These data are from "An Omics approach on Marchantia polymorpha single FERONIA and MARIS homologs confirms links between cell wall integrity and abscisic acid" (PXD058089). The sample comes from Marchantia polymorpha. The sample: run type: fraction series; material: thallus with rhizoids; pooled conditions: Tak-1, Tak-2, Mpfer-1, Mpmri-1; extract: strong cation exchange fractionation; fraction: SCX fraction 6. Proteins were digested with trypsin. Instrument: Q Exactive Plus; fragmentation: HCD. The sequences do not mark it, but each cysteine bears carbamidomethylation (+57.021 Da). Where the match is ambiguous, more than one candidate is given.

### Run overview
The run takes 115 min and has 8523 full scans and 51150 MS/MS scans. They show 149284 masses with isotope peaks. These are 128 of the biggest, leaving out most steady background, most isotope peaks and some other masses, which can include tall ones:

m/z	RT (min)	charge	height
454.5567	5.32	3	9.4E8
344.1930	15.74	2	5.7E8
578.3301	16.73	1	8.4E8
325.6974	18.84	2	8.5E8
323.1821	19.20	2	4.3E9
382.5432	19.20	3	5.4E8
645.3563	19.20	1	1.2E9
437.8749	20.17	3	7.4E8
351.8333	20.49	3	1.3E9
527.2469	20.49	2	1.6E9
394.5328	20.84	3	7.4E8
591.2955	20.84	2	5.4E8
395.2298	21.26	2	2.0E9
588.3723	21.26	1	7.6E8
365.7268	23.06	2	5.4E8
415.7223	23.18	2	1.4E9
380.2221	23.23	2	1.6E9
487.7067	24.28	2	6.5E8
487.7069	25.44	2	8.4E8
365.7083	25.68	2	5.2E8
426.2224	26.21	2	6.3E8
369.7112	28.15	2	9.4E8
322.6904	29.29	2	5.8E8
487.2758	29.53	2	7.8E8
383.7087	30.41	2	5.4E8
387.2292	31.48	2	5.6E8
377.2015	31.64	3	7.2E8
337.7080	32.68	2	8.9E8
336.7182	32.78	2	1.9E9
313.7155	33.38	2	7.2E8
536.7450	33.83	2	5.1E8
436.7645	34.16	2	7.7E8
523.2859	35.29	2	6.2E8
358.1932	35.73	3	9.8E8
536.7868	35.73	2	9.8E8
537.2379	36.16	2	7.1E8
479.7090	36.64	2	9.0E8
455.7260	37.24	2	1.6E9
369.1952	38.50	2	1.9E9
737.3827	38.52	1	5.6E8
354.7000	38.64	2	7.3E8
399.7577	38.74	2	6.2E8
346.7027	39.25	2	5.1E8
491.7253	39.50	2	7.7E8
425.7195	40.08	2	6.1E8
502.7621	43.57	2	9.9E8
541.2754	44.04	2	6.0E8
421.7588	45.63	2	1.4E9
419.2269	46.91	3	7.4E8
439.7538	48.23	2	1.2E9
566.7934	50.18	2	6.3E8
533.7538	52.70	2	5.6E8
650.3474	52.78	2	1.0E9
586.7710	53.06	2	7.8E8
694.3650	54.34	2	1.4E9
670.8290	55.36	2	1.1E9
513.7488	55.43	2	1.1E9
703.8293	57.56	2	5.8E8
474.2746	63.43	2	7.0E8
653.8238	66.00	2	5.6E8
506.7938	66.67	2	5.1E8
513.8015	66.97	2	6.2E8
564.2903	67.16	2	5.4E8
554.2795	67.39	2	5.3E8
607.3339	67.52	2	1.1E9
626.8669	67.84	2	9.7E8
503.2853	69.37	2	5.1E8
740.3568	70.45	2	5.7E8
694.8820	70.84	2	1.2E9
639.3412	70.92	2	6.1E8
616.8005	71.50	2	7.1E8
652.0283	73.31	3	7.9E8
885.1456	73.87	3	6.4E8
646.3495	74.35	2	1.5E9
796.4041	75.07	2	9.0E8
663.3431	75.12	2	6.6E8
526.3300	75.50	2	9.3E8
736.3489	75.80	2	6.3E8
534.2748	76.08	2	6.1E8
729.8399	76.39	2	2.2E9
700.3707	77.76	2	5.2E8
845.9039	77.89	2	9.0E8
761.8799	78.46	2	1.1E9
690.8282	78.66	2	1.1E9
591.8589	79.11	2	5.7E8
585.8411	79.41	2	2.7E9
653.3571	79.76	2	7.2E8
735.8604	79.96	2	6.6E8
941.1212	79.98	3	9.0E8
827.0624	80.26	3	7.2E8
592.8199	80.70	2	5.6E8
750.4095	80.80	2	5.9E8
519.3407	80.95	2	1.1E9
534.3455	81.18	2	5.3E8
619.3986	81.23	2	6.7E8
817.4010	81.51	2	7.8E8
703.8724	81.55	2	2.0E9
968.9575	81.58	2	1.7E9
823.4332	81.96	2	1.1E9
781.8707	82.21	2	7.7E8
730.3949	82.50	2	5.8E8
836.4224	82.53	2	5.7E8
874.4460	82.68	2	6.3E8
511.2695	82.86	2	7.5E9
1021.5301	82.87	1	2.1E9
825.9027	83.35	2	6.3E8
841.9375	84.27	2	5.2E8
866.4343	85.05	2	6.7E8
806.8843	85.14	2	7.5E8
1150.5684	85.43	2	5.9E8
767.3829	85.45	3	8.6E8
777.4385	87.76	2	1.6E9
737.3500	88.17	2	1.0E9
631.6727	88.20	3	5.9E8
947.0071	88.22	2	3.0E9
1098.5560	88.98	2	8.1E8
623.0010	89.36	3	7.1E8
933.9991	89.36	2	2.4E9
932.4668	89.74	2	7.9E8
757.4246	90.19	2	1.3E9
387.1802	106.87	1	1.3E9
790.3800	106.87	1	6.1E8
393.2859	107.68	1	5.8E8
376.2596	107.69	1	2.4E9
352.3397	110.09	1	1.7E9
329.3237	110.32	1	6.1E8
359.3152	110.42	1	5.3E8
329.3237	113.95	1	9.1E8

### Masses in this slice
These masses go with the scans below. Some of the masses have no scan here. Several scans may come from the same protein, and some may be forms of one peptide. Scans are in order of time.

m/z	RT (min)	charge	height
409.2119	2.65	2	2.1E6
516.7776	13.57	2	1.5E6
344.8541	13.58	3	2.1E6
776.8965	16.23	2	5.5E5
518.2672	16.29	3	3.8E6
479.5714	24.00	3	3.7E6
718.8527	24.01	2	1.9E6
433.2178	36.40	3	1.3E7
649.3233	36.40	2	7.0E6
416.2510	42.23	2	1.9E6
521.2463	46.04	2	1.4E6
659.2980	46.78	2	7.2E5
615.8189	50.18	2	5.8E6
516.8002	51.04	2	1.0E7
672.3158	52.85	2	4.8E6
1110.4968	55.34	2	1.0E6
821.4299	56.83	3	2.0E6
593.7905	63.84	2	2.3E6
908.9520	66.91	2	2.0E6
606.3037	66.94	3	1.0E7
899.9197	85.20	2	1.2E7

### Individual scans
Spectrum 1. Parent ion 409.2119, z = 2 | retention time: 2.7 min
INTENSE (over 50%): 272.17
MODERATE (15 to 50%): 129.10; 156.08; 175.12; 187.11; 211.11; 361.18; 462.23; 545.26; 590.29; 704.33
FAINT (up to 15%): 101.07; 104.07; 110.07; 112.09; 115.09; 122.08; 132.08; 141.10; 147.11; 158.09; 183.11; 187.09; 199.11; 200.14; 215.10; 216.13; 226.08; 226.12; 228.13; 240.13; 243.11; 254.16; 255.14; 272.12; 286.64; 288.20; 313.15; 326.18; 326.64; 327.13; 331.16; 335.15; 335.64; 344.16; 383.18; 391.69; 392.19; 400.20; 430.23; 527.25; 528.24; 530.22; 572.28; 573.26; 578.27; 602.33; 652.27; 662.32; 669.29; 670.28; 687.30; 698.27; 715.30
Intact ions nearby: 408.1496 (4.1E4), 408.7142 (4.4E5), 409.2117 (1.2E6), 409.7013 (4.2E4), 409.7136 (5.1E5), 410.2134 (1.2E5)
Assigned peaks:
y1 +R	175.12
y3 +GE	361.18
y4 +T	462.23
y5 +Q	590.29
y6 +N	704.33
b2 +LN	228.13
y1-NH3	158.09
y3-NH3	344.16
y5-H2O	572.28
y5-NH3	573.26
y5-H2O++	286.64
y6-NH3	687.30
b2-NH3	211.11
a2	200.14
imm(Q)	101.07
imm(R-NH3)	112.09
Peptide call: LNQTGER
Reliability: very strong
Source protein: Vesicle transport v-SNARE N-terminal domain-containing protein (Mp_1g12970, A0AAF6APK3)

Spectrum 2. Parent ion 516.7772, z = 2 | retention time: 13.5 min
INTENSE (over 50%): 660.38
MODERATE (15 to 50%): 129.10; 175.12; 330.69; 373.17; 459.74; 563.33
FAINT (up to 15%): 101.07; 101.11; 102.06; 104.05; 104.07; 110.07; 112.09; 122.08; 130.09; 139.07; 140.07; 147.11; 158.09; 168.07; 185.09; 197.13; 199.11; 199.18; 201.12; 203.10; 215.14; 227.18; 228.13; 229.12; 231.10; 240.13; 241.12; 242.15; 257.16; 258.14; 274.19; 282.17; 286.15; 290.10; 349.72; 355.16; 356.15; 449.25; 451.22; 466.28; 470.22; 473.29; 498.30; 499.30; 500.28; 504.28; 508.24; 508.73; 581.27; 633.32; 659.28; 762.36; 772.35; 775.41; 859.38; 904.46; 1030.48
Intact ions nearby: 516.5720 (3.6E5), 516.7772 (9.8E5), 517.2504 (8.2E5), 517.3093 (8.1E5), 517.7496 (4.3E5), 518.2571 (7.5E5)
Assigned peaks:
y1 +R	175.12
y4 +PPP	466.28
y5 +P	563.33
y5++	282.17
y6 +P	660.38
y6++	330.69
y7 +D	775.41
y8 +E	904.46
b2 +KE	258.14
b3 +D	373.17
b4 +P	470.22
y1-NH3	158.09
y4-NH3	449.25
b2-H2O	240.13
b2-NH3	241.12
b3-H2O	355.16
b3-NH3	356.15
a1	101.11
imm(E)	102.06
imm(R-NH3)	112.09
Peptide call: KEDPPPPPR
Reliability: very strong
Source protein: HMA domain-containing protein (AXG93_1527s1030, A0A176W9P5)

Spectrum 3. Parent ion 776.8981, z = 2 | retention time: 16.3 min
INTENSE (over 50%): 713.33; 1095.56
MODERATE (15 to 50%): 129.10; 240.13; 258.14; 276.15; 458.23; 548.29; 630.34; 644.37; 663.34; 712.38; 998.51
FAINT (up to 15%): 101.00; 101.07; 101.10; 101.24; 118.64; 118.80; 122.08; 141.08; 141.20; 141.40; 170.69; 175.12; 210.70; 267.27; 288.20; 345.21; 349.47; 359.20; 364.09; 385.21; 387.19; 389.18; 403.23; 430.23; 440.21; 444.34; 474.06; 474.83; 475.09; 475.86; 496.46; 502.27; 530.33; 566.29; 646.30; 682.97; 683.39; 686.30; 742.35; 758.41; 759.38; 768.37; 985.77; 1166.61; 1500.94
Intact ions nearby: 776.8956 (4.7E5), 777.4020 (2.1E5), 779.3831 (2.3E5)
Assigned peaks:
y2 +EK	276.15
y5 +PKE	630.34
y9	998.51
y10 +P	1095.56
y10++	548.29
y11 +A	1166.61
b2 +KE	258.14
b3 +E	387.19
b4 +A	458.23
y1-H2O	129.10
b2-H2O	240.13
b4-H2O	440.21
b11-NH3++	566.29
a3	359.20
a4	430.23
precursor-NH3++	768.37
Peptide call: KEEAPPAEAPKEEK
Reliability: strong
Source protein: HMA domain-containing protein (AXG93_1527s1030, A0A176W9P5)

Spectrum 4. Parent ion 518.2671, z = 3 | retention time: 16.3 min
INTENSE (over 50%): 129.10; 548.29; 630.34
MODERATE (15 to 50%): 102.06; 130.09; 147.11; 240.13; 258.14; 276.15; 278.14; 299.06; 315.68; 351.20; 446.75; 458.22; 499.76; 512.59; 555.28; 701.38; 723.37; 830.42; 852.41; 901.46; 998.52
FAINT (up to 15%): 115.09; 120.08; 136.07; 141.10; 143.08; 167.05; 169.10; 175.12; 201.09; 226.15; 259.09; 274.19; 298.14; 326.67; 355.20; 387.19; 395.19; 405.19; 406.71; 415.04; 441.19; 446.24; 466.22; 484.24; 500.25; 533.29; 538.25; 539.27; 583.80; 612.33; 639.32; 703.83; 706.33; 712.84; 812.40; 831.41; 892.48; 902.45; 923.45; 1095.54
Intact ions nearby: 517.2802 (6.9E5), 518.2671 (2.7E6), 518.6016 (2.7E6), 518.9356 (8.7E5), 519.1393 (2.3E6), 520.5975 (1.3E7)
The same neutral mass as scan 3, in a different charge state and at about the same time. The peaks in common include scan 3's b2, b3, b4, y2, y5, y9 and y10++.
Assigned peaks:
y1 +K	147.11
y2 +E	276.15
y3 +E	405.19
y4 +K	533.29
y5 +P	630.34
y5++	315.68
y6 +A	701.38
y6++	351.20
y7 +E	830.42
y8 +A	901.46
y9 +P	998.52
y9++	499.76
y10++ +P	548.29
b2 +KE	258.14
b3 +E	387.19
b4 +A	458.22
b5 +P	555.28
b5++	278.14
b6++ +P	326.67
b7 +A	723.37
b8 +E	852.41
b9 +A	923.45
b12++ +PKE	639.32
y1-H2O	129.10
y1-NH3	130.09
y5-H2O	612.33
y7-H2O++	406.71
b2-H2O	240.13
b4-NH3	441.19
b5-NH3	538.25
precursor-NH3+++	512.59
internal AP-CO	141.10
internal AP	169.10
internal EA	201.09
internal PK	226.15
internal EE	259.09
internal EAP	298.14
internal PKE	355.20
internal EAPP	395.19
internal PPAEA	466.22
internal PKEE	484.24
imm(E)	102.06
Peptide call: KEEAPPAEAPKEEK
Reliability: very strong
Source protein: HMA domain-containing protein (AXG93_1527s1030, A0A176W9P5)

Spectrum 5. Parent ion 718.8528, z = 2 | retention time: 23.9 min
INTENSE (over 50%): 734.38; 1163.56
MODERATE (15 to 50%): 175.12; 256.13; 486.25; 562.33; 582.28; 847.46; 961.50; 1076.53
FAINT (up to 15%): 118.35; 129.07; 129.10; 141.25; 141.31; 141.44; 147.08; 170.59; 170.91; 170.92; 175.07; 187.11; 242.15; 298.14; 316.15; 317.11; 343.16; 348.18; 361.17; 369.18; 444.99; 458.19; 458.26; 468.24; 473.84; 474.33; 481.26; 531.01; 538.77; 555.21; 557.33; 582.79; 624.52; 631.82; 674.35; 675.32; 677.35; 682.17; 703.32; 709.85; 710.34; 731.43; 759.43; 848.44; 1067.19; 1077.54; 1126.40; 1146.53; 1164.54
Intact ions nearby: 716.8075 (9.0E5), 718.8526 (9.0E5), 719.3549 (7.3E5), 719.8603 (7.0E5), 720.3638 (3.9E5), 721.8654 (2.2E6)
Assigned peaks:
y1 +R	175.12
y5	562.33
y6 +D	677.35
y7 +G	734.38
y8 +I	847.46
y9 +N	961.50
y9++	481.26
y10 +D	1076.53
y10++	538.77
y11 +S	1163.56
y11++	582.28
y12++ +V	631.82
b2 +SS	175.07
b4 +VS	361.17
b7 +DNI	703.32
y11-NH3	1146.53
b3-H2O	256.13
b4-H2O	343.16
b5-H2O	458.19
a2	147.08
precursor-H2O++	709.85
precursor-NH3++	710.34
internal SV	187.11
internal SDN	317.11
Peptide call: SSVSDNIGDTGTKR
Reliability: very strong
Source protein: non-specific serine/threonine protein kinase (Mp_7g04170, A0AAF6BW00)

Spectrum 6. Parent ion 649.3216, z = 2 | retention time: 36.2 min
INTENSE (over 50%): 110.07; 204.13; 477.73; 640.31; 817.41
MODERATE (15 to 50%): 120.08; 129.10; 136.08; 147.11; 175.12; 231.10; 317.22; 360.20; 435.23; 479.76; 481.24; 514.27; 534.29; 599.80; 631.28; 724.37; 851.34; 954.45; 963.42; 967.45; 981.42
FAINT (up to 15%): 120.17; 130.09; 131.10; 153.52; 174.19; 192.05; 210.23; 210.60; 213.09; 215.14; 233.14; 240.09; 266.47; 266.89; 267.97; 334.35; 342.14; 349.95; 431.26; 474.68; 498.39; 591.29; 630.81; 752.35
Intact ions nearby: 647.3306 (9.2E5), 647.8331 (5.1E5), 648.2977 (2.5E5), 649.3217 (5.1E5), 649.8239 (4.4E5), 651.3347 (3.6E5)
Assigned peaks:
y1 +K	147.11
y2 +G	204.13
y3 +I	317.22
y4 +N	431.26
y8	817.41
y9++ +H	477.73
b2 +ET	231.10
b4 +LH	481.24
b7 +GVD	752.35
b9 +DN	981.42
y1-H2O	129.10
y1-NH3	130.09
b2-H2O	213.09
b9-H2O	963.42
precursor-H2O++	640.31
internal TL	215.14
imm(H)	110.07
Peptide call: ETLHGVDDNIGK
Reliability: very strong
Source protein: Vesicle transport v-SNARE N-terminal domain-containing protein (Mp_1g12970, A0AAF6APK3)

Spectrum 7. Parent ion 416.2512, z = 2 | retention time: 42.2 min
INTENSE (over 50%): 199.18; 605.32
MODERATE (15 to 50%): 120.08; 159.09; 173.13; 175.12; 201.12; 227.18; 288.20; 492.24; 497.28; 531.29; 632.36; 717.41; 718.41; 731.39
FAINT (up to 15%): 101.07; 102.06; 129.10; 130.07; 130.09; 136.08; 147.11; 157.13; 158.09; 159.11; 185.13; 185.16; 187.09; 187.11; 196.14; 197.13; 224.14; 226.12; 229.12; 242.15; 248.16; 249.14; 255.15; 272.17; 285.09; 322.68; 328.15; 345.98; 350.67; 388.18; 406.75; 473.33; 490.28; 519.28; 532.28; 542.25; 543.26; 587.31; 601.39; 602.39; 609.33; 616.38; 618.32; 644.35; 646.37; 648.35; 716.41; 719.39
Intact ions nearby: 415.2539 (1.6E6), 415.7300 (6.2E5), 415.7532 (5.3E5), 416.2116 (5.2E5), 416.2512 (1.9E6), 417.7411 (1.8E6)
Assigned peaks:
y1 +R	175.12
y4 +STE	492.24
y5 +L	605.32
y6 +L	718.41
b2 +LL	227.18
y1-NH3	158.09
y3-NH3	388.18
y5-H2O	587.31
a2	199.18
imm(E)	102.06
Peptide call: LLLSTER
Reliability: strong
Source protein: Vesicle transport v-SNARE N-terminal domain-containing protein (Mp_1g12970, A0AAF6APK3)

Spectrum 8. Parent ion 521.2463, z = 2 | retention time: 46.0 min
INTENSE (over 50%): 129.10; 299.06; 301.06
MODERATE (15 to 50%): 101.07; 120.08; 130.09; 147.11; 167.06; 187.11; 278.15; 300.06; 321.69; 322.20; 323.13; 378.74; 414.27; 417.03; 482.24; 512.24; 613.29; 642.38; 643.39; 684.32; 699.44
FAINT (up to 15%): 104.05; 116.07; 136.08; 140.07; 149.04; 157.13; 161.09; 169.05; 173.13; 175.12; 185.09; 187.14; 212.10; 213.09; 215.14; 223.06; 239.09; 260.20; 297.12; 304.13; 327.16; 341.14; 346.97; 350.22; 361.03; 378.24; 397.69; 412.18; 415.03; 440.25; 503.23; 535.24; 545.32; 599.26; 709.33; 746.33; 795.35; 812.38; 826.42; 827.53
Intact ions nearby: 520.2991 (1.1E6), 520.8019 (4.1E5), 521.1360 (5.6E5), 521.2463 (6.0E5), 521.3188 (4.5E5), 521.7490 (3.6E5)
Assigned peaks:
y1 +K	147.11
y2 +M	278.15
y4 +GF	482.24
y5 +M	613.29
y6 +A	684.32
y7 +Q	812.38
y1-H2O	129.10
y1-NH3	130.09
y7-NH3	795.35
b2-H2O	212.10
b2-NH3	213.09
b3-NH3	341.14
b4-NH3	412.18
b6-H2O	599.26
b7-H2O	746.33
a1	101.07
precursor-H2O++	512.24
imm(M)	104.05
imm(F)	120.08
Peptide call: QTQAMGFMK
Reliability: very strong
Source protein: WD40 repeat-containing protein SMU1 (Mp_4g04520, A0AAF6B6C4)

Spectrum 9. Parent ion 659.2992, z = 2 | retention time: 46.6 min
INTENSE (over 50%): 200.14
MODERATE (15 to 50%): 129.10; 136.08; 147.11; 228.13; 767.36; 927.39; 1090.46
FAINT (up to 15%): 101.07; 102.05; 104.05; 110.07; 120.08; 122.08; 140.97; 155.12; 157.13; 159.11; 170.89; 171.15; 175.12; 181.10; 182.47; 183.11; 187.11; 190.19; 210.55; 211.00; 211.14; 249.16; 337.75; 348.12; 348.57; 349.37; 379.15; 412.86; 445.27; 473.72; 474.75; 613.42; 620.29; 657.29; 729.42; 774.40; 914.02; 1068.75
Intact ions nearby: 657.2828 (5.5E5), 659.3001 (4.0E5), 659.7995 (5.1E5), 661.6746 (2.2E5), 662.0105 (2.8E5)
Assigned peaks:
y1 +K	147.11
y7	767.36
y8 +C	927.39
y9 +Y	1090.46
b2 +NI	228.13
y1-H2O	129.10
y2-NH3	187.11
a2	200.14
imm(Q)	101.07
imm(F)	120.08
imm(Y)	136.08
Peptide call: NIYCFSNQSGK
Reliability: strong
Source protein: WD40 repeat-containing protein SMU1 (Mp_4g04520, A0AAF6B6C4)

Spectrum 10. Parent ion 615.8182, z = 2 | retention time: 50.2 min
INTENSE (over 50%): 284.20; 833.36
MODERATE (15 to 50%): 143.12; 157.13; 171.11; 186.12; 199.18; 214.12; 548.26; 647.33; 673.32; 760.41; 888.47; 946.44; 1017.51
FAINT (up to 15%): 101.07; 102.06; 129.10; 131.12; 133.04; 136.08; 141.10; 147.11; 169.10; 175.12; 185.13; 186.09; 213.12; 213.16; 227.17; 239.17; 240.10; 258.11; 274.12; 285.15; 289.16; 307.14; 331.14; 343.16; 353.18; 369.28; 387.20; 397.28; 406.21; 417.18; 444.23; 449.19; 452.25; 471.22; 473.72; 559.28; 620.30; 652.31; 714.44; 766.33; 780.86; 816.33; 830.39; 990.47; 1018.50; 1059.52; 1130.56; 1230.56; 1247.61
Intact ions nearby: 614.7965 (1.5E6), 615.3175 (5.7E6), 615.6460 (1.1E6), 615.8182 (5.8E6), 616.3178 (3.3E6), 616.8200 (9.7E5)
Assigned peaks:
y1 +R	175.12
y2 +N	289.16
y3 +C	449.19
y4 +V	548.26
y5 +V	647.33
y6 +I	760.41
y7 +Q	888.47
y8 +E	1017.51
b2 +NV	214.12
b3 +E	343.16
b4 +Q	471.22
a2	186.12
imm(Q)	101.07
imm(E)	102.06
imm(C(cam))	133.04
Peptide call: NVEQIVVCNR
Reliability: very strong
Source protein: WD40 repeat-containing protein SMU1 (Mp_4g04520, A0AAF6B6C4)
Probable second peptide in the scan: VALICGGPSAER (2+), giving b2 171.11, b3 284.20, b4 397.28, y5 559.28, y7 673.32, y8 833.36, y9 946.44, y10 1059.52, y11 1130.56

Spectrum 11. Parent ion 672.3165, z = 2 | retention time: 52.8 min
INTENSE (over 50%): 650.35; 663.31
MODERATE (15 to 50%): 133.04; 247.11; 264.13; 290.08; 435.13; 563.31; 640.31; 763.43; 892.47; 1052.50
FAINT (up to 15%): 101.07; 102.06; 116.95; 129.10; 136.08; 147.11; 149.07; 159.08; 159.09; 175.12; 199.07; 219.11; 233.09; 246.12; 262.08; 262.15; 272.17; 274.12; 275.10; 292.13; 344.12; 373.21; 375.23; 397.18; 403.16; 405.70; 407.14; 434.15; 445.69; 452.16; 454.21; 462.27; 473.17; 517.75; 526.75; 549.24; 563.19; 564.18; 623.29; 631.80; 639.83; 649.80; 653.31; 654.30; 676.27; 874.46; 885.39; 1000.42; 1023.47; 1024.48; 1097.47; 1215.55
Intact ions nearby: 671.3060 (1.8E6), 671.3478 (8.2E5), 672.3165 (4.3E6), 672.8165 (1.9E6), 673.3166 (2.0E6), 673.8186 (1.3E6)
Assigned peaks:
y1 +R	175.12
y2 +S	262.15
y3 +L	375.23
y4 +S	462.27
y5 +T	563.31
y6 +S	650.35
y7 +L	763.43
y8 +E	892.47
y9 +C	1052.50
y9++	526.75
b2 +QY	292.13
b3 +C	452.16
y7-H2O++	373.21
y8-H2O	874.46
y9-H2O++	517.75
b2-H2O	274.12
b2-NH3	275.10
b3-H2O	434.15
b3-NH3	435.13
b4-H2O	563.19
b4-NH3	564.18
b5-H2O	676.27
a1	101.07
a2	264.13
precursor-H2O++	663.31
internal CE-CO	262.08
internal CE	290.08
internal CEL	403.16
imm(E)	102.06
imm(C(cam))	133.04
imm(Y)	136.08
Peptide call: QYCELSTSLSR
Reliability: very strong
Source protein: Vesicle transport v-SNARE N-terminal domain-containing protein (Mp_1g12970, A0AAF6APK3)

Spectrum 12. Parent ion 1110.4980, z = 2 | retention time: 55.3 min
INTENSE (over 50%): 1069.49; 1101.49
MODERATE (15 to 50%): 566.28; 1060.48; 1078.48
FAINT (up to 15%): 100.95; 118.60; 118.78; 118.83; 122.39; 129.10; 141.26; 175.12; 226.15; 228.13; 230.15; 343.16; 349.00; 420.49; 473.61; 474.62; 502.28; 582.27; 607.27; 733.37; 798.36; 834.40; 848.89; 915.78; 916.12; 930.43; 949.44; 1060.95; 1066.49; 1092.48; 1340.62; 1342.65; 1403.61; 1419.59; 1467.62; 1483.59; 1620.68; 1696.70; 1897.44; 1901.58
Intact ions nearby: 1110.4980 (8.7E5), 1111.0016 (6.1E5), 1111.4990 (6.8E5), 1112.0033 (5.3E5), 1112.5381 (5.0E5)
Assigned peaks: nothing assigned
Peptide call: unassigned

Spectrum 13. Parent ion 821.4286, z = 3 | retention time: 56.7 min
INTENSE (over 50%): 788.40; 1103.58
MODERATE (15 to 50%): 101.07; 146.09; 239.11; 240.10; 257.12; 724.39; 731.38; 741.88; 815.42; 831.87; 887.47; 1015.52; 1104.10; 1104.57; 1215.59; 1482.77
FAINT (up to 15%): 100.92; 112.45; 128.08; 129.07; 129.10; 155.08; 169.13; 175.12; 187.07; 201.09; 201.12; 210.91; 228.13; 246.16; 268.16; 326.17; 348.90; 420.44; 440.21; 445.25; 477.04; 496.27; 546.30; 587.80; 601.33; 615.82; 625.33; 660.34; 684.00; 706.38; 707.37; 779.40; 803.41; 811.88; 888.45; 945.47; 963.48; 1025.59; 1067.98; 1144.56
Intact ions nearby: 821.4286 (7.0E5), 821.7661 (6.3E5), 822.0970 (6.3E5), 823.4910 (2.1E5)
Assigned peaks:
y1 +R	175.12
y2 +A	246.16
y4 +AQ	445.25
y5 +T	546.30
y7 +GQ	731.38
y8 +G	788.40
y9 +V	887.47
y11 +GA	1015.52
y12 +E	1144.56
y13 +A	1215.59
y16 +PGI	1482.77
y16++	741.88
y23++	1103.58
b2 +QQ	257.12
b14++	724.39
b2-H2O	239.11
b2-NH3	240.10
b9-NH3	963.48
b12-NH3++	615.82
b16-H2O++	779.40
a1	101.07
precursor-H2O+++	815.42
internal GA	129.07
internal PG	155.08
internal EG	187.07
internal AE	201.09
internal GAV	228.13
internal PGI	268.16
internal PVE	326.17
internal PVEN	440.21
internal PVENGK	625.33
Peptide call: QQPVENGKVPGIAEGAVGGQTAQAR
Reliability: very strong
Source protein: Dynamin-type G domain-containing protein (AXG93_1633s1050, A0A176VUA7)

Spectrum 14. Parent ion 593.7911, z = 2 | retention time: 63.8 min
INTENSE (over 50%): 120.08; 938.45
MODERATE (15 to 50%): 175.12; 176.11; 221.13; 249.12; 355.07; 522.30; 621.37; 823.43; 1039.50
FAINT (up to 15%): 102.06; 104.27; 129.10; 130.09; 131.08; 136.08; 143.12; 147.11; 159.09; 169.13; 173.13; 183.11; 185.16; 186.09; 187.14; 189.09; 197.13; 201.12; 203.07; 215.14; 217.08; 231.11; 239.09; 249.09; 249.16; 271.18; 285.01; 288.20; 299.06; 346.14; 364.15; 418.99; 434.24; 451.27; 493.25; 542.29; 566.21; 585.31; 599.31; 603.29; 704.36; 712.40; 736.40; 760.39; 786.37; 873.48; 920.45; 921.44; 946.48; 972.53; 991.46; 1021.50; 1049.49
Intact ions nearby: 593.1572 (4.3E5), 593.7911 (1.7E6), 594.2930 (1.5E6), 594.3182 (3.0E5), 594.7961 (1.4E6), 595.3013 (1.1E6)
Assigned peaks:
y1 +R	175.12
y2 +L	288.20
y3 +Y	451.27
y4 +A	522.30
y5 +V	621.37
y6 +D	736.40
y7 +S	823.43
y8 +D	938.45
y9 +T	1039.50
b2 +FT	249.12
b3 +D	364.15
b5 +SD	566.21
y2-NH3	271.18
y3-NH3	434.24
y8-H2O	920.45
y8-NH3	921.44
y9-H2O	1021.50
b2-H2O	231.11
b3-H2O	346.14
a2	221.13
internal TD-CO	189.09
internal DS	203.07
internal TD	217.08
imm(F)	120.08
imm(Y)	136.08
Peptide call: FTDSDVAYLR
Reliability: very strong
Source protein: nicotinate phosphoribosyltransferase (AXG93_4193s1460, A0A176W5L0)

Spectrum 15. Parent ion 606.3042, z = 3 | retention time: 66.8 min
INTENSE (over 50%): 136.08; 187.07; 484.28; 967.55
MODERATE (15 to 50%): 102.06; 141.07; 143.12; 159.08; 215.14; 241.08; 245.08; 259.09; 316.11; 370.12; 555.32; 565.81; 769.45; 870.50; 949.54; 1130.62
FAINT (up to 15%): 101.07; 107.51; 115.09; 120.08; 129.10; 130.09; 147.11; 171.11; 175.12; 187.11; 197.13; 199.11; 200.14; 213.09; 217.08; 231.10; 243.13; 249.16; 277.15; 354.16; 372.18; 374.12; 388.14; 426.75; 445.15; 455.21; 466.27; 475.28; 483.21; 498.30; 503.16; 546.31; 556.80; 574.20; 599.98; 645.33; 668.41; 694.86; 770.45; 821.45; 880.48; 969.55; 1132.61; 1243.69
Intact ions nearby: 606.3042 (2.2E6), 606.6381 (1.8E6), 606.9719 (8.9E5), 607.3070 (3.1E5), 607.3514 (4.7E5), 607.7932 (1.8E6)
Assigned peaks:
y1 +K	147.11
y4 +HTI	498.30
y5 +G	555.32
y6 +L	668.41
y7 +T	769.45
y8 +T	870.50
y9 +P	967.55
y9++	484.28
y10 +Y	1130.62
y10++	565.81
y11 +I	1243.69
b2 +AD	187.07
b3 +E	316.11
b4 +E	445.15
b5 +E	574.20
y1-H2O	129.10
y1-NH3	130.09
y8-H2O++	426.75
y9-H2O	949.54
y9-H2O++	475.28
y10-H2O++	556.80
a2	159.08
internal LG-CO	143.12
internal LG	171.11
internal TL-H2O	197.13
internal PT	199.11
internal TL	215.14
internal DE-CO	217.08
internal EE-CO	231.10
internal EE-H2O	241.08
internal EI	243.13
internal DE	245.08
internal IY-CO	249.16
internal EE	259.09
internal IY	277.15
internal EEI-H2O	354.16
internal EEE-H2O	370.12
internal EEI	372.18
internal DEE	374.12
internal EEE	388.14
internal DEEE	503.16
imm(E)	102.06
imm(Y)	136.08
Peptide call: ADEEEIYPTTLGHTIK
Reliability: very strong
Source protein: WD40 repeat-containing protein SMU1 (Mp_4g04520, A0AAF6B6C4)

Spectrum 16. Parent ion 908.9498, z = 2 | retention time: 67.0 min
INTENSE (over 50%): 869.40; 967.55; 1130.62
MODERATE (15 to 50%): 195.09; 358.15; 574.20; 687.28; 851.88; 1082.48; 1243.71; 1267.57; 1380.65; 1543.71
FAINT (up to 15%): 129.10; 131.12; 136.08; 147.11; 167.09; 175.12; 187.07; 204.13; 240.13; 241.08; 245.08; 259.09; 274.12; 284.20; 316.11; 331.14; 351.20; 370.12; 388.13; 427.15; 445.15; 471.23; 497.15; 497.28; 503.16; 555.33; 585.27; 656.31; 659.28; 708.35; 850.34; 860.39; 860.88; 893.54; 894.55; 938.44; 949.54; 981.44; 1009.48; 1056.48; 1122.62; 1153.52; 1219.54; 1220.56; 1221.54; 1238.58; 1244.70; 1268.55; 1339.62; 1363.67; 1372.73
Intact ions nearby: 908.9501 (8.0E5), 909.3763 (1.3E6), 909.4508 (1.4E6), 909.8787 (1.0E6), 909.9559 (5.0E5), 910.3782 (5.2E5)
Same neutral mass as scan 15, in a different charge state and at about the same time. Recurring here: that scan's b3, b4, b5, y1, y5, y9, y10 and y11.
Assigned peaks:
y1 +K	147.11
y5	555.33
y9	967.55
y10 +Y	1130.62
y11 +I	1243.71
b2 +AD	187.07
b3 +E	316.11
b4 +E	445.15
b5 +E	574.20
b6 +I	687.28
b7 +Y	850.34
y1-H2O	129.10
y9-H2O	949.54
b4-H2O	427.15
a6	659.28
internal EEE-H2O	370.12
internal EEE	388.13
internal DEEE	503.16
imm(Y)	136.08
Peptide call: ADEEEIYPTTLGHTIK
Reliability: very strong
Source protein: WD40 repeat-containing protein SMU1 (Mp_4g04520, A0AAF6B6C4)

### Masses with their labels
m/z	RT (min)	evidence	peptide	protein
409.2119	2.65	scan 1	LNQTGER	Vesicle transport v-SNARE N-terminal domain-containing protein (A0AAF6APK3)
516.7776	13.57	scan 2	KEDPPPPPR	HMA domain-containing protein (A0A176W9P5)
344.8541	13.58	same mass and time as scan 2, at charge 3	KEDPPPPPR	HMA domain-containing protein (A0A176W9P5)
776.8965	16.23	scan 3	KEEAPPAEAPKEEK	HMA domain-containing protein (A0A176W9P5)
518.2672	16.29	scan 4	KEEAPPAEAPKEEK	HMA domain-containing protein (A0A176W9P5)
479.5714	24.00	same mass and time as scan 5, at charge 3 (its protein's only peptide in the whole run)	SSVSDNIGDTGTKR	non-specific serine/threonine protein kinase (A0AAF6BW00) (rests on one peptide)
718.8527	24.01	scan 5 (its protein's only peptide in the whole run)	SSVSDNIGDTGTKR	non-specific serine/threonine protein kinase (A0AAF6BW00) (rests on one peptide)
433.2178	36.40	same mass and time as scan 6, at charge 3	ETLHGVDDNIGK	Vesicle transport v-SNARE N-terminal domain-containing protein (A0AAF6APK3)
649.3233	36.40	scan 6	ETLHGVDDNIGK	Vesicle transport v-SNARE N-terminal domain-containing protein (A0AAF6APK3)
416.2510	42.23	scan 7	LLLSTER	Vesicle transport v-SNARE N-terminal domain-containing protein (A0AAF6APK3)
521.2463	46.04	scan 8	QTQAMGFMK	WD40 repeat-containing protein SMU1 (A0AAF6B6C4)
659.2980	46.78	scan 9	NIYCFSNQSGK	WD40 repeat-containing protein SMU1 (A0AAF6B6C4)
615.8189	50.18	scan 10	NVEQIVVCNR	WD40 repeat-containing protein SMU1 (A0AAF6B6C4)
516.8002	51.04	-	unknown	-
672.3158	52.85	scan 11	QYCELSTSLSR	Vesicle transport v-SNARE N-terminal domain-containing protein (A0AAF6APK3)
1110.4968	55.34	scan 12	unknown	-
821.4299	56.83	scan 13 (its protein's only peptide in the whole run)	QQPVENGKVPGIAEGAVGGQTAQAR	Dynamin-type G domain-containing protein (A0A176VUA7) (rests on one peptide)
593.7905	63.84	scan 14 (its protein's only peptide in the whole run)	FTDSDVAYLR	nicotinate phosphoribosyltransferase (A0A176W5L0) (rests on one peptide)
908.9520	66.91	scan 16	ADEEEIYPTTLGHTIK	WD40 repeat-containing protein SMU1 (A0AAF6B6C4)
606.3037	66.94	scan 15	ADEEEIYPTTLGHTIK	WD40 repeat-containing protein SMU1 (A0AAF6B6C4)
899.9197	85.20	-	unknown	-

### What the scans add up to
- Scans 1, 6, 7 and 11: 4 peptides of Vesicle transport v-SNARE N-terminal domain-containing protein (Mp_1g12970, A0AAF6APK3). These scans cover residues 11-21, 122-135 and 169-180 of its 223 residues.
- Scans 2, 3 and 4: 2 peptides of HMA domain-containing protein (AXG93_1527s1030, A0A176W9P5). These scans cover residues 265-287 of its 411 residues.
- Scans 8, 9, 10, 15 and 16: 4 peptides of WD40 repeat-containing protein SMU1 (Mp_4g04520, A0AAF6B6C4). These scans cover residues 100-108, 195-210, 409-418 and 465-475 of its 513 residues.